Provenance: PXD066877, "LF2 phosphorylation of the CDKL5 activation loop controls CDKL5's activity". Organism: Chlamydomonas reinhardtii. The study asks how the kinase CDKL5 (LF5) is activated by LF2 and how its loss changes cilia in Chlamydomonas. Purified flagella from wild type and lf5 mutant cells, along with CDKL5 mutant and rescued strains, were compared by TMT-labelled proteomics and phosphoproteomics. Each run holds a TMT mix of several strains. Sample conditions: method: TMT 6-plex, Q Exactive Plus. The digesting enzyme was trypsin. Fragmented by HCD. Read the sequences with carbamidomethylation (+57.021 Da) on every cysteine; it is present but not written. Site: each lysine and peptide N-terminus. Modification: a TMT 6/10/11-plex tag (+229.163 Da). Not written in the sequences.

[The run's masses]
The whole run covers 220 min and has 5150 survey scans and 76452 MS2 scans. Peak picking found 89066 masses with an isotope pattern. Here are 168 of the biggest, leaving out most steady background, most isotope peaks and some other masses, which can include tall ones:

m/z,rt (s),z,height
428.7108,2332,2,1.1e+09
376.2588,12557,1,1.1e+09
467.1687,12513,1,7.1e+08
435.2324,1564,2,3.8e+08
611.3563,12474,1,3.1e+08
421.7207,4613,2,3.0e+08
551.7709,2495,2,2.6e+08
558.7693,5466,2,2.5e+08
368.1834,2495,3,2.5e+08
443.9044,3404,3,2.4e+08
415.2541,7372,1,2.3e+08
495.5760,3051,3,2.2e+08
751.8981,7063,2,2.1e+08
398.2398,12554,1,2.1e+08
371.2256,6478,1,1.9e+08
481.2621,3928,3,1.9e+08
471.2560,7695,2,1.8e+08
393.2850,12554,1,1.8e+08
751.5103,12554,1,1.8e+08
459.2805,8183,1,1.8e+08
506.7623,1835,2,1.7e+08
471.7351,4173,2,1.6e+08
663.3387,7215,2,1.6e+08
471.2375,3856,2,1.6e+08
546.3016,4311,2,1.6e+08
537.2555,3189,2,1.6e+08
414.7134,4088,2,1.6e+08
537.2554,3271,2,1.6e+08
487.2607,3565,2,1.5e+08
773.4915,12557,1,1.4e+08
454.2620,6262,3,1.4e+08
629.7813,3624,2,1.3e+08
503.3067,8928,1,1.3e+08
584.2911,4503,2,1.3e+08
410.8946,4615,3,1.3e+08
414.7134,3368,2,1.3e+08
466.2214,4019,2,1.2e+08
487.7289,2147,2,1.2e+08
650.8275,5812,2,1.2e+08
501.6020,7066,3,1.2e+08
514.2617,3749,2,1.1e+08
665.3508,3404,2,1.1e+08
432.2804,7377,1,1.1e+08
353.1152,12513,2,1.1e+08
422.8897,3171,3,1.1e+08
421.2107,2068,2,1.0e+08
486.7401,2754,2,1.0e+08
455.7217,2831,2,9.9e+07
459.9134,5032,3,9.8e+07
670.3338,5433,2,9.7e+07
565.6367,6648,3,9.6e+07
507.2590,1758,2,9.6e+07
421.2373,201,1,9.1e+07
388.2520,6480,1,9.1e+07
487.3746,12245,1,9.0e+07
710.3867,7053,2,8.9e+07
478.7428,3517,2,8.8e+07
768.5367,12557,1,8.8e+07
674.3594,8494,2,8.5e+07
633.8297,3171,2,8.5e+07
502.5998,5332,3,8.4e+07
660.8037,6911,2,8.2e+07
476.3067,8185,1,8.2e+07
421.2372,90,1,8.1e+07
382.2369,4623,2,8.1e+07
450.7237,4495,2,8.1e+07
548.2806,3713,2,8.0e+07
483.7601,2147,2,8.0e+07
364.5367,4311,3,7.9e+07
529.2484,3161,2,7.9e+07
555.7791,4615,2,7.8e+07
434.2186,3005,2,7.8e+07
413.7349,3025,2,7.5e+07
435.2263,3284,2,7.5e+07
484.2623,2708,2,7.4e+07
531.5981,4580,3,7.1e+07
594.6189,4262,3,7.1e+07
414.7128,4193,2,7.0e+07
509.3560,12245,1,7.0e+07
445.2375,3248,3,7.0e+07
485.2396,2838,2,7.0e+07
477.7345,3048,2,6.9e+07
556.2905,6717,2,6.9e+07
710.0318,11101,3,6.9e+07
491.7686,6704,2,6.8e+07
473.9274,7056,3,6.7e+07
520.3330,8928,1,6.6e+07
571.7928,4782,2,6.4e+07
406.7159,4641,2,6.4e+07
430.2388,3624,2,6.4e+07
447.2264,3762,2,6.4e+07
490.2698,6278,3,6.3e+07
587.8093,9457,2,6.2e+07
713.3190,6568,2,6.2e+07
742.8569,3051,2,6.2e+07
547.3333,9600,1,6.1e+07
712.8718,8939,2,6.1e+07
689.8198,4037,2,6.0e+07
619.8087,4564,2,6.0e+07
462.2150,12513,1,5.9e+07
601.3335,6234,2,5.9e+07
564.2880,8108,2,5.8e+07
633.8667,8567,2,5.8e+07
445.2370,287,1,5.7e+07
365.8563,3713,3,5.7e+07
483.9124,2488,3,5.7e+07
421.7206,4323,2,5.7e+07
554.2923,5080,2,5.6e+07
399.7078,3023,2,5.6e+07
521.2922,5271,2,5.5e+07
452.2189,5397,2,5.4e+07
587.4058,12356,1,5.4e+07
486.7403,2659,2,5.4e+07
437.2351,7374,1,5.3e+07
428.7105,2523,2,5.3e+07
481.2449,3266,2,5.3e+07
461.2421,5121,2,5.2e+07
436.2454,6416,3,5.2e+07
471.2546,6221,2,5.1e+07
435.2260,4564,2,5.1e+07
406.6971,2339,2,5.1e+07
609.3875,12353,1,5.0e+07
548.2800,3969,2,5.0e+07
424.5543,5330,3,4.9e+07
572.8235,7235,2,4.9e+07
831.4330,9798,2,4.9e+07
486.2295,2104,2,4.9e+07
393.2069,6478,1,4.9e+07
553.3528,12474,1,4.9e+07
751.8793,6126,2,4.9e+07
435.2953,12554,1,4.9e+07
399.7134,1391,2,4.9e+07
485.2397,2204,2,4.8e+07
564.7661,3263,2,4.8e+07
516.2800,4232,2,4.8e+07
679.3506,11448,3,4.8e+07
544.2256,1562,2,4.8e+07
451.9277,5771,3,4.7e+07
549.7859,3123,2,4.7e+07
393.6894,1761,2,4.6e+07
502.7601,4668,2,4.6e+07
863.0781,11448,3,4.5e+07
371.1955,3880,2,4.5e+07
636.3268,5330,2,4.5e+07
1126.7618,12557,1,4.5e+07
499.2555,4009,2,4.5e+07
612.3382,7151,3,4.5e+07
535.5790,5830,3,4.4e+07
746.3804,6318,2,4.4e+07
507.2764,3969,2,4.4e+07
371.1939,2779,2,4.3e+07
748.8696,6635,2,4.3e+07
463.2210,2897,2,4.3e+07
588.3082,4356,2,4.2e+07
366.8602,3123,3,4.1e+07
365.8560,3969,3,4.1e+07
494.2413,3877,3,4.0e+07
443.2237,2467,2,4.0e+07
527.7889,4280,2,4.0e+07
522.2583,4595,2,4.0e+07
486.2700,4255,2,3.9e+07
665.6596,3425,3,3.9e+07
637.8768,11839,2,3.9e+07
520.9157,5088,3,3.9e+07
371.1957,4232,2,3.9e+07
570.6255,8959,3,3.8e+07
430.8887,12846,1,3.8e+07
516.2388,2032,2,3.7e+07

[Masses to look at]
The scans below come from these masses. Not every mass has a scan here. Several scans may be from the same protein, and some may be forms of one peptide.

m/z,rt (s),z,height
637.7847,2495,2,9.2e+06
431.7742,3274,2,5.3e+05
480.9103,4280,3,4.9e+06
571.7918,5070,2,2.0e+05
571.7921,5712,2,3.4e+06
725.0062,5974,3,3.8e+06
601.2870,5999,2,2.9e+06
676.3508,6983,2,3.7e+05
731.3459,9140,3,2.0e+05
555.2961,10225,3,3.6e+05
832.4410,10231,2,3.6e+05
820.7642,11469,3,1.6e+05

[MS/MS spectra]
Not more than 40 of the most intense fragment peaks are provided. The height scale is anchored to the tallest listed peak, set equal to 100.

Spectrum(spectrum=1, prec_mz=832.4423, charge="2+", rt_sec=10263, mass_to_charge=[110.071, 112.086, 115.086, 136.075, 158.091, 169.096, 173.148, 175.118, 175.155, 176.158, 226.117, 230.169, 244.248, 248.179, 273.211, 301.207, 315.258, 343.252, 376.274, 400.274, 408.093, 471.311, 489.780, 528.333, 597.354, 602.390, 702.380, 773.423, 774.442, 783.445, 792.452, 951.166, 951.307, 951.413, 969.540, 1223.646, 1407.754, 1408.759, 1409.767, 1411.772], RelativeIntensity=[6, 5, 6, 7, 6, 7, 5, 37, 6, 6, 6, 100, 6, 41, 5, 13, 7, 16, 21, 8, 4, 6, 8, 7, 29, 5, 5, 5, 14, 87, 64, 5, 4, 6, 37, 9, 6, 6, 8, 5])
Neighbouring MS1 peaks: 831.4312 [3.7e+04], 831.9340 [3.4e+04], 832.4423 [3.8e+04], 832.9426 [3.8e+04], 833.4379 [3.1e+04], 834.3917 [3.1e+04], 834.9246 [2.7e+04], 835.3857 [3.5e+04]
Call: LGAGS[Phospho]PVAGGAAALSR
Probability correct: 0.99
Protein: EF-hand domain-containing protein (CHLRE_06g260500v5, A0A2K3DMP6)
Peak annotations: 230.17 cleaved tag; 783.45 p-H3PO4^2; 969.54 y11; 175.12 y1; 597.35 b5-H3PO4; 343.25 b1; 1223.65 y15-H3PO4; 400.27 b2; 315.26 a1; 528.33 b4; 158.09 y1-NH3; 471.31 b3; 773.42 y9; 112.09 imm R-NH3; 702.38 y8

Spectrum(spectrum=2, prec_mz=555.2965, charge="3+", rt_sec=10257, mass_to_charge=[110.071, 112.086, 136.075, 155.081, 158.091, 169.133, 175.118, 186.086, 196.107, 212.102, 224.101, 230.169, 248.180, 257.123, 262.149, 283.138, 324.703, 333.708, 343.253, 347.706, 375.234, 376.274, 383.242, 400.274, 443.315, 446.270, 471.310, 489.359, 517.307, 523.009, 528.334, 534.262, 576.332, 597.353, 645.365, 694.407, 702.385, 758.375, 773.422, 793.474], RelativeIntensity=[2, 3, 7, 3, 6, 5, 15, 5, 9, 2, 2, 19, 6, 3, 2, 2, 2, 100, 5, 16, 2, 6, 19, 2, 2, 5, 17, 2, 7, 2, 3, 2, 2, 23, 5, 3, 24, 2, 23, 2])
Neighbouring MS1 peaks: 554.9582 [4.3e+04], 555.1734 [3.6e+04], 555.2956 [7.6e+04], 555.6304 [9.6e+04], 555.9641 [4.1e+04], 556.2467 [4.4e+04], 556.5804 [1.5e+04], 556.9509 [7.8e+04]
The same neutral mass as scan 1, at another charge and at about the same time. Recurring here: that scan's b1, b2, b3, b4, y1, y8 and y9.
Call: LGAGS[Phospho]PVAGGAAALSR
Probability correct: 0.99
Protein: EF-hand domain-containing protein (CHLRE_06g260500v5, A0A2K3DMP6)
Peak annotations: 702.39 y8; 773.42 y9; 597.35 b5-H3PO4; 230.17 cleaved tag; 471.31 b3; 175.12 y1; 517.31 y5; 158.09 y1-NH3; 343.25 b1; 446.27 y4; 645.37 y7; 186.09 int(GAG); 528.33 b4; 112.09 imm R-NH3; 257.12 int(AGGA); 694.41 b6-H3PO4; 400.27 b2; 793.47 b7-H3PO4; 375.23 y3; 262.15 y2; 443.32 a3

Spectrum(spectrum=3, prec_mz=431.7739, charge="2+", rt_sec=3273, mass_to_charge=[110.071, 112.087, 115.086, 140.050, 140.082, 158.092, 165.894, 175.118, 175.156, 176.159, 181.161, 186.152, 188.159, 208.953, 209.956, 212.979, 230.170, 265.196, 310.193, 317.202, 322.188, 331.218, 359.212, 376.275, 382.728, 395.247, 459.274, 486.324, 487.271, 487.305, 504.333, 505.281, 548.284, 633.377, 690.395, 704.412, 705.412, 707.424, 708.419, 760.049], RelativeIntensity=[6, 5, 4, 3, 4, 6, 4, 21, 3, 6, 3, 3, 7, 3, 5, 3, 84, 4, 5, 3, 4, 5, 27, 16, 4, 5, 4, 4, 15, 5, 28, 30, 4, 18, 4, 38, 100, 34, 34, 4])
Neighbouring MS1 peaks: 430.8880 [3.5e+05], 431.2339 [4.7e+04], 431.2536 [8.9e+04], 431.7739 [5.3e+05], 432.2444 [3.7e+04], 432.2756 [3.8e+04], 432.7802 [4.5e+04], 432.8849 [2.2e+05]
Call: no reliable match

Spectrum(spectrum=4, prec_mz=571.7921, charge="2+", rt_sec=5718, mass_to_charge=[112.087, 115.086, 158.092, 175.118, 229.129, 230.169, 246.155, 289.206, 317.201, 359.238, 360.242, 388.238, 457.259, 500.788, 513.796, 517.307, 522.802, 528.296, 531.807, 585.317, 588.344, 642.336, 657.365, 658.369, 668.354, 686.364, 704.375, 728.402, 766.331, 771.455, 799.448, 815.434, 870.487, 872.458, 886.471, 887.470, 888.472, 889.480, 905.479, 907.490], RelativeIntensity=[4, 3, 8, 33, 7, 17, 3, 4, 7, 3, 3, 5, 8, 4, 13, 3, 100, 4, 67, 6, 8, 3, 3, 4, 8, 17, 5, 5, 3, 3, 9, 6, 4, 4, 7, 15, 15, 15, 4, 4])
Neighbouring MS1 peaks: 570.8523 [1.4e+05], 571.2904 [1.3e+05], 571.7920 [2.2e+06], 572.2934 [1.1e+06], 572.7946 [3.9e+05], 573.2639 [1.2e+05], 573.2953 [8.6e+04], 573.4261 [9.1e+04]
Call: SAS[Phospho]AGTLAR
Probability correct: 0.99
Protein: FAM194 C-terminal domain-containing protein (CHLRE_07g322550v5, A0A2K3DJ50)
Peak annotations: 522.80 p-H3PO4^2; 175.12 y1; 686.36 b6-H3PO4; 230.17 cleaved tag; 799.45 b7-H3PO4; 457.26 b3-H3PO4; 158.09 y1-NH3; 588.34 y6; 317.20 b1; 229.13 y2-NH3; 585.32 b5-H3PO4; 728.40 y8-H3PO4; 388.24 b2; 112.09 imm R-NH3; 528.30 b4-H3PO4; 870.49 b8-H3PO4; 289.21 a1; 766.33 b6-H2O; 246.16 y2; 517.31 y5; 657.37 y7-H3PO4; 360.24 a2; 359.24 y3

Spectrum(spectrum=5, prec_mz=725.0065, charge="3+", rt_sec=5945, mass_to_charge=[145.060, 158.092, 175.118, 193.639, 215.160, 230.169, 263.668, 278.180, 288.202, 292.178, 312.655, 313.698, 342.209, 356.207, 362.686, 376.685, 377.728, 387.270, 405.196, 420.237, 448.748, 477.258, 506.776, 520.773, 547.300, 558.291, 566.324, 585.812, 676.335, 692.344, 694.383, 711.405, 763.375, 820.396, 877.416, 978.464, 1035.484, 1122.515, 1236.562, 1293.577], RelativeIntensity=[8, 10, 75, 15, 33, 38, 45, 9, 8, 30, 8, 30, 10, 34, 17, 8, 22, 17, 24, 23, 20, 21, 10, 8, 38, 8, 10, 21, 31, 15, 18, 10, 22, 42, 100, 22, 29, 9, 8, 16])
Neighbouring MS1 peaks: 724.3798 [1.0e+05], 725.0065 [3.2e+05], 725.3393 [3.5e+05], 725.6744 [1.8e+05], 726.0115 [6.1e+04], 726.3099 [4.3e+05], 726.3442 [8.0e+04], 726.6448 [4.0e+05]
Call: RAS[Phospho]GAGAGGGSGTGGSECVLR
Probability correct: 0.99
Protein: C2 domain-containing protein (CHLRE_06g254850v5, A0A2K3DM86)
Peak annotations: 877.42 y8; 175.12 y1; 263.67 b3-H3PO4^2; 820.40 y7; 230.17 cleaved tag; 547.30 y4; 356.21 b6-H3PO4^2; 676.34 y5; 292.18 b4-H3PO4^2; 1035.48 y10; 405.20 b6^2; 420.24 b8-H3PO4^2; 763.38 y6; 978.46 y9; 477.26 b10-H3PO4^2; 448.75 b9-H3PO4^2; 387.27 y3; 1293.58 y14; 193.64 b1^2; 692.34 p-H3PO4^3; 711.41 b6-H3PO4; 158.09 y1-NH3; 1122.52 y11; 312.66 b3^2; 288.20 y2; 376.69 b5^2; 520.77 b11-H3PO4^2; 1236.56 y13; 145.06 int(GS)

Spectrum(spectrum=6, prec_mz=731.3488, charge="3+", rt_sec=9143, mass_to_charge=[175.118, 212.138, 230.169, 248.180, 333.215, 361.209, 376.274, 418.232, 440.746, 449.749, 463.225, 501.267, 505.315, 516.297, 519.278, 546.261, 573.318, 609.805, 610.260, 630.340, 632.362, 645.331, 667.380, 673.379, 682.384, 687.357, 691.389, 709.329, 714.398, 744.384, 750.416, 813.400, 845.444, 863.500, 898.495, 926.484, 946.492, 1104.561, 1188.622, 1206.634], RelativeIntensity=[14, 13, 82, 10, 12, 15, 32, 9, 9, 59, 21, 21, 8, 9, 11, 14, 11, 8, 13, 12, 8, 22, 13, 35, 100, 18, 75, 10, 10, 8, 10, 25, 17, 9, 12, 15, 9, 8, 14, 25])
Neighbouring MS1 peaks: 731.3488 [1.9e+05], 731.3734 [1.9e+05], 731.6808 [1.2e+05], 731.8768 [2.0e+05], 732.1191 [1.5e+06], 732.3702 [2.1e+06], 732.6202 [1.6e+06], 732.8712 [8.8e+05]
Call: GTAGGGGGSLGTTS[Phospho]LVM[Oxidation]GSSGR
Probability correct: 0.35
Not ruled out: GTAGGGGGS[Phospho]LGTTSLVM[Oxidation]GSSGR - 0.25; GTAGGGGGSLGTT[Phospho]SLVM[Oxidation]GSSGR - 0.20; GTAGGGGGSLGT[Phospho]TSLVM[Oxidation]GSSGR - 0.10
Protein: FAM194 C-terminal domain-containing protein (CHLRE_07g322550v5, A0A2K3DJ50)
Peak annotations, assuming the first: 230.17 cleaved tag; 813.40 b9-H2O; 645.33 y7-CH4SO; 463.23 y5; 687.36 b7; 926.48 b10-H2O; 175.12 y1; 546.26 y6-CH4SO; 610.26 y6; 630.34 b6; 573.32 b5; 709.33 y7; 516.30 b4; 744.38 b8

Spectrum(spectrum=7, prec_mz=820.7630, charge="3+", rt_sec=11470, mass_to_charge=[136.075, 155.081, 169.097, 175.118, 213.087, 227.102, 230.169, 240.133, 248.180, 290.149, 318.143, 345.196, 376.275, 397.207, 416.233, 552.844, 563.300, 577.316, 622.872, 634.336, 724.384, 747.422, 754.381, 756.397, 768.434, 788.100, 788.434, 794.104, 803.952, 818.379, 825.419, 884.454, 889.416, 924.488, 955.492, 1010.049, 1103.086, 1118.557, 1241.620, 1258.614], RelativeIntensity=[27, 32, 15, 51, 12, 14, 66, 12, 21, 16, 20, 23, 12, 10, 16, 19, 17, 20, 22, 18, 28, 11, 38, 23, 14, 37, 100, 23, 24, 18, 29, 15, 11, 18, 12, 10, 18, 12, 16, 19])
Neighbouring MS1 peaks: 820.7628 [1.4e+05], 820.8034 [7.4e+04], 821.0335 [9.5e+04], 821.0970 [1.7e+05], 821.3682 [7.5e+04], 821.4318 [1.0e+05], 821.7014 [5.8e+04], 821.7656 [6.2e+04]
Call: DAFALKAS[Phospho]YAGAPAAAAAER
Probability correct: 0.99
Protein: C2 domain-containing protein (CHLRE_06g254850v5, A0A2K3DM86)
Peak annotations: 788.43 p-H3PO4^3 13C; 230.17 cleaved tag; 175.12 y1; 788.10 p-H3PO4^3; 136.08 imm Y; 803.95 b12-H3PO4^2; 345.20 b1; 756.40 y8; 622.87 b8-H3PO4^2; 1258.61 y14-H3PO4; 552.84 b6^2; 634.34 b4; 563.30 b3; 290.15 int(AFA); 416.23 b2; 884.45 y10; 768.43 b11-H3PO4^2; 240.13 int(APA); 1118.56 y12; 955.49 y11; 747.42 b5

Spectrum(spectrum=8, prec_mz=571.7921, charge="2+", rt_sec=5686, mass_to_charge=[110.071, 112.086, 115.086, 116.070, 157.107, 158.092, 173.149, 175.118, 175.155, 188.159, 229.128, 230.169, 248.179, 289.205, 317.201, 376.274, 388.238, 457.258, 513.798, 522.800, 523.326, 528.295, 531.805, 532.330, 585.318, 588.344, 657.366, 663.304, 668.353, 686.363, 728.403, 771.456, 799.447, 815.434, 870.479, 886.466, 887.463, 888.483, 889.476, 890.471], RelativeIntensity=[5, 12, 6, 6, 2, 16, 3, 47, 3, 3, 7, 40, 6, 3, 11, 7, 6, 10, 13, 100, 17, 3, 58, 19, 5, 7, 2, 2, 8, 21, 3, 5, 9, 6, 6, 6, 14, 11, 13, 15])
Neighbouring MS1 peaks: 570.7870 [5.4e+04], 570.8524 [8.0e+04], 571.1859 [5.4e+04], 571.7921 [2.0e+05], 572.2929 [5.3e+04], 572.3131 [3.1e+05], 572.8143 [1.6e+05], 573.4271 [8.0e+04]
The same precursor as scan 4. Shared peaks include that scan's b1, b2, y1 and y6.
Call: SAS[Phospho]AGTLAR
Probability correct: 0.99
Protein: FAM194 C-terminal domain-containing protein (CHLRE_07g322550v5, A0A2K3DJ50)
Peak annotations: 522.80 p-H3PO4^2; 175.12 y1; 230.17 cleaved tag; 686.36 b6-H3PO4; 158.09 y1-NH3; 112.09 imm R-NH3; 317.20 b1; 457.26 b3-H3PO4; 799.45 b7-H3PO4; 588.34 y6; 229.13 y2-NH3; 388.24 b2; 870.48 b8-H3PO4; 585.32 b5-H3PO4; 728.40 y8-H3PO4; 289.21 a1; 528.30 b4-H3PO4; 657.37 y7-H3PO4; 157.11 y1-H2O

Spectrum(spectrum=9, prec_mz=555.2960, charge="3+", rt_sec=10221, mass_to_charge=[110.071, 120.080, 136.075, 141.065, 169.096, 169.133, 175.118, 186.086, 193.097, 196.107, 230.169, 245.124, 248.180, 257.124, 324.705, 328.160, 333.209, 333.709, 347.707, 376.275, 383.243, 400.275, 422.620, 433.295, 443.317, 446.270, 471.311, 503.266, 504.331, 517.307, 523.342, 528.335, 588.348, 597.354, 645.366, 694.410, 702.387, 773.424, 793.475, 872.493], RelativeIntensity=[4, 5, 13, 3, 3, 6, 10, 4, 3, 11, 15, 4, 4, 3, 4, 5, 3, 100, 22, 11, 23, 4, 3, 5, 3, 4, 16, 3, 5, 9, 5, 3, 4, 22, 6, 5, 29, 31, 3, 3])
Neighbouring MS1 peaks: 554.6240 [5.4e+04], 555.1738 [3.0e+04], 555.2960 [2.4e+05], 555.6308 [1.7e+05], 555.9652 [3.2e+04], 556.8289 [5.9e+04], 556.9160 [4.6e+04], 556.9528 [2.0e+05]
Same precursor as scan 2. The peaks in common include that scan's b3, b4, y1, y4, y5, y7, y8 and y9.
Call: LGAGS[Phospho]PVAGGAAALSR
Probability correct: 0.99
Protein: EF-hand domain-containing protein (CHLRE_06g260500v5, A0A2K3DMP6)
Peak annotations: 773.42 y9; 702.39 y8; 597.35 b5-H3PO4; 471.31 b3; 230.17 cleaved tag; 175.12 y1; 517.31 y5; 645.37 y7; 694.41 b6-H3PO4; 446.27 y4; 186.09 int(GAG); 245.12 y2-NH3; 588.35 y6; 400.28 b2; 528.34 b4; 257.12 int(AGGA); 872.49 y10; 443.32 a3; 793.48 b7-H3PO4

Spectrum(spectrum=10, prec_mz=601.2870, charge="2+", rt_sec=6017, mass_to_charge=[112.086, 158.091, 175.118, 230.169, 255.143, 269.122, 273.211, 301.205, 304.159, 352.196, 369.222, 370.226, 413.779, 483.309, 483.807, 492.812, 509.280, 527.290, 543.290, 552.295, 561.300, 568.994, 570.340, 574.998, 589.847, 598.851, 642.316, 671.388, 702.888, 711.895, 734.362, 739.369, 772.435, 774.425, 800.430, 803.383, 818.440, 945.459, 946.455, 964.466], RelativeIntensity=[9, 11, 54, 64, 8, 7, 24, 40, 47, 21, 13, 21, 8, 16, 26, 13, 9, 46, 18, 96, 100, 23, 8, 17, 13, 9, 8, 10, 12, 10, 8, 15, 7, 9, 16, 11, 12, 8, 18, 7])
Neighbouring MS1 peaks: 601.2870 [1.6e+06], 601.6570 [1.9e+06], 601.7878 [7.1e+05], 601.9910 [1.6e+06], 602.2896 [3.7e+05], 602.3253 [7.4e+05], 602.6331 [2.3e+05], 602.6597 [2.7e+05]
Call: AS[Phospho]LSTEER
Probability correct: 0.98
Protein: C2 domain-containing protein (CHLRE_06g254850v5, A0A2K3DM86)
Peak annotations: 552.30 p-H3PO4^2; 230.17 cleaved tag; 175.12 y1; 304.16 y2; 301.21 b1; 273.21 a1; 370.23 b2-H3PO4; 483.31 b3-H3PO4; 800.43 b6-H3PO4; 158.09 y1-NH3; 803.38 y7-H3PO4; 671.39 b5-H3PO4; 112.09 imm R-NH3; 570.34 b4-H3PO4; 734.36 y6

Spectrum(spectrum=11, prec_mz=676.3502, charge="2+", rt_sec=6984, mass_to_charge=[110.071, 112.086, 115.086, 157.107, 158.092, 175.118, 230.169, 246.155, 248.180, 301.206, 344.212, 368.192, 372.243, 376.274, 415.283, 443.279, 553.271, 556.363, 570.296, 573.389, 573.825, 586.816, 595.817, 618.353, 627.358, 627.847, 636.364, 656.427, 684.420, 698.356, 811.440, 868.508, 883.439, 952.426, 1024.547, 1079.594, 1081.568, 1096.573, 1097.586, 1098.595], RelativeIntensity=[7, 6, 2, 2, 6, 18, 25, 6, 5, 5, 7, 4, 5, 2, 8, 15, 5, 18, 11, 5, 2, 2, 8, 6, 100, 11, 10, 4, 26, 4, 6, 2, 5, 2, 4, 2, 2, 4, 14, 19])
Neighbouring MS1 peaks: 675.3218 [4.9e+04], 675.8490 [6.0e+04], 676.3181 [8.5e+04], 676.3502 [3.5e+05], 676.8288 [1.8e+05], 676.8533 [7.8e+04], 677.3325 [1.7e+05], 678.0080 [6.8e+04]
Call: GGVLQPS[Phospho]ASAR
Probability correct: 0.50
Not ruled out: GGVLQPSAS[Phospho]AR - 0.45
Protein: EF-hand domain-containing protein (CHLRE_06g260500v5, A0A2K3DMP6)
Peak annotations, assuming the first: 627.36 p-H3PO4^2; 684.42 b5; 230.17 cleaved tag; 556.36 b4; 175.12 y1; 443.28 b3; 570.30 y6-H3PO4; 415.28 a3; 344.21 b2; 246.16 y2; 811.44 y8-H3PO4; 158.09 y1-NH3; 112.09 imm R-NH3; 656.43 a5; 698.36 y7-H3PO4; 157.11 y1-H2O; 1079.59 b10-H3PO4

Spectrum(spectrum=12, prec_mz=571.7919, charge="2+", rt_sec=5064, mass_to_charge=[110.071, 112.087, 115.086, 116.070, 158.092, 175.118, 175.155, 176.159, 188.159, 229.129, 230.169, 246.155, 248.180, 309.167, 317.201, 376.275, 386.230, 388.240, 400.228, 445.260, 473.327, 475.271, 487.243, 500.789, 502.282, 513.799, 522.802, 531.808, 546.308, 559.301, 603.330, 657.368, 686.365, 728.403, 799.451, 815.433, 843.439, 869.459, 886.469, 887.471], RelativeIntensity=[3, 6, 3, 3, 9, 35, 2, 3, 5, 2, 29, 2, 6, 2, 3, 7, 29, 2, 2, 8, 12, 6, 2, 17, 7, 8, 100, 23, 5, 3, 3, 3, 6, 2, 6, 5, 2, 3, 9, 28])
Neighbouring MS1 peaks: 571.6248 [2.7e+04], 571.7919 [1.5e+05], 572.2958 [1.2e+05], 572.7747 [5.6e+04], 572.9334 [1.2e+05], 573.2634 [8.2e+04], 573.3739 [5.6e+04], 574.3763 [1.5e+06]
Same precursor as scan 4, but 11 min earlier. A modification may sit on another residue here, which would move the fragments between the two sites. The peaks in common include scan 4's b1, b2, y1 and y2.
Call: SASAGT[Phospho]LAR
Probability correct: 0.99
Protein: FAM194 C-terminal domain-containing protein (CHLRE_07g322550v5, A0A2K3DJ50)
Peak annotations: 522.80 p-H3PO4^2; 175.12 y1; 230.17 cleaved tag; 158.09 y1-NH3; 112.09 imm R-NH3; 686.37 b6-H3PO4; 799.45 b7-H3PO4; 475.27 b3; 546.31 b4; 317.20 b1; 603.33 b5; 657.37 y7-H3PO4; 728.40 y8-H3PO4; 388.24 b2; 246.16 y2; 229.13 y2-NH3

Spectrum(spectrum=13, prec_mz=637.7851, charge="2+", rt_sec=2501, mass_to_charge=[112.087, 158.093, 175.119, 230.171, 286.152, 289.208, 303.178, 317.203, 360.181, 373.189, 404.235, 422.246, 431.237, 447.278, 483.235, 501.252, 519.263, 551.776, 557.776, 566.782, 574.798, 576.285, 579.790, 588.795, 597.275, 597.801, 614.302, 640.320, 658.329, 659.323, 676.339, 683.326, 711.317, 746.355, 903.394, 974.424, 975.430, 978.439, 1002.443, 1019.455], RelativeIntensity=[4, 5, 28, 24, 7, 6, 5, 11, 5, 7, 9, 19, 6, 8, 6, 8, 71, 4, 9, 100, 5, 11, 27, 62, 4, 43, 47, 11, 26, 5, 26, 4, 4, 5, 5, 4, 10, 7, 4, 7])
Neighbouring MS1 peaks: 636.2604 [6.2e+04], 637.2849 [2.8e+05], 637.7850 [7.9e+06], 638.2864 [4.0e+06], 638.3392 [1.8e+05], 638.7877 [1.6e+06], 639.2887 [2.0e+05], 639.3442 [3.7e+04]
Call: not identified

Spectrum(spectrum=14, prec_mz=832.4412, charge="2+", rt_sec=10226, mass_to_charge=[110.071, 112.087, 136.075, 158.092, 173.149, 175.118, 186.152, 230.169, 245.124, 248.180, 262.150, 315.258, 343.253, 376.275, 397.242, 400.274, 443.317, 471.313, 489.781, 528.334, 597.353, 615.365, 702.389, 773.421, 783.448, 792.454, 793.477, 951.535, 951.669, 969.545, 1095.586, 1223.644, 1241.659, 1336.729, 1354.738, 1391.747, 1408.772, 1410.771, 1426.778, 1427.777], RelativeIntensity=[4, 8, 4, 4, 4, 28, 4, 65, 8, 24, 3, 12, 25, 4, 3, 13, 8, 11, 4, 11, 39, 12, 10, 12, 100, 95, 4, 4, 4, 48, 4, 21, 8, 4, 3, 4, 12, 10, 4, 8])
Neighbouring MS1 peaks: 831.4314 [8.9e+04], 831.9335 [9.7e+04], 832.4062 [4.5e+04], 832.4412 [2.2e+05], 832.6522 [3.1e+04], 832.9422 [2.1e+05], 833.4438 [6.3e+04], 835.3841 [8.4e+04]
Same neutral mass as scan 2, at another charge. Recurring here: scan 2's b1, b2, b3, b4, y1, y2, y8 and y9.
Call: LGAGS[Phospho]PVAGGAAALSR
Probability correct: 0.99
Protein: EF-hand domain-containing protein (CHLRE_06g260500v5, A0A2K3DMP6)
Peak annotations: 783.45 p-H3PO4^2; 230.17 cleaved tag; 969.55 y11; 597.35 b5-H3PO4; 175.12 y1; 343.25 b1; 1223.64 y15-H3PO4; 400.27 b2; 773.42 y9; 315.26 a1; 528.33 b4; 471.31 b3; 702.39 y8; 443.32 a3; 245.12 y2-NH3; 112.09 imm R-NH3; 158.09 y1-NH3; 1095.59 y13-H3PO4; 793.48 b7-H3PO4; 951.54 y11-H2O; 262.15 y2

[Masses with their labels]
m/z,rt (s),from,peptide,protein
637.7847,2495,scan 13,unknown,-
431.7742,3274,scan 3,unknown,-
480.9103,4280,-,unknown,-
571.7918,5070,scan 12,SASAGT[Phospho]LAR,FAM194 C-terminal domain-containing protein (A0A2K3DJ50)
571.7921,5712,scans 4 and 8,SAS[Phospho]AGTLAR,FAM194 C-terminal domain-containing protein (A0A2K3DJ50)
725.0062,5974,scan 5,RAS[Phospho]GAGAGGGSGTGGSECVLR,C2 domain-containing protein (A0A2K3DM86)
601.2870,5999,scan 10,AS[Phospho]LSTEER,C2 domain-containing protein (A0A2K3DM86)
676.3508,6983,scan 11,GGVLQPS[Phospho]ASAR (site uncertain),EF-hand domain-containing protein (A0A2K3DMP6)
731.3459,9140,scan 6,GTAGGGGGSLGTTS[Phospho]LVM[Oxidation]GSSGR (site uncertain),FAM194 C-terminal domain-containing protein (A0A2K3DJ50)
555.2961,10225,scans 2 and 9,LGAGS[Phospho]PVAGGAAALSR,EF-hand domain-containing protein (A0A2K3DMP6)
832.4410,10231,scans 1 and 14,LGAGS[Phospho]PVAGGAAALSR,EF-hand domain-containing protein (A0A2K3DMP6)
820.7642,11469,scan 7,DAFALKAS[Phospho]YAGAPAAAAAER,C2 domain-containing protein (A0A2K3DM86)

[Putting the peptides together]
- Scans 1, 2, 9, 11 and 14: 2 peptides of EF-hand domain-containing protein (CHLRE_06g260500v5, A0A2K3DMP6). These scans cover residues 1500-1510 and 1604-1619 of its 1675 residues.
- Scans 4, 6, 8 and 12: 2 peptides of FAM194 C-terminal domain-containing protein (CHLRE_07g322550v5, A0A2K3DJ50). These scans cover residues 226-256 of its 449 residues.
- Scans 5, 7 and 10: 3 peptides of C2 domain-containing protein (CHLRE_06g254850v5, A0A2K3DM86). These scans cover residues 204-244 and 567-574 of its 1374 residues.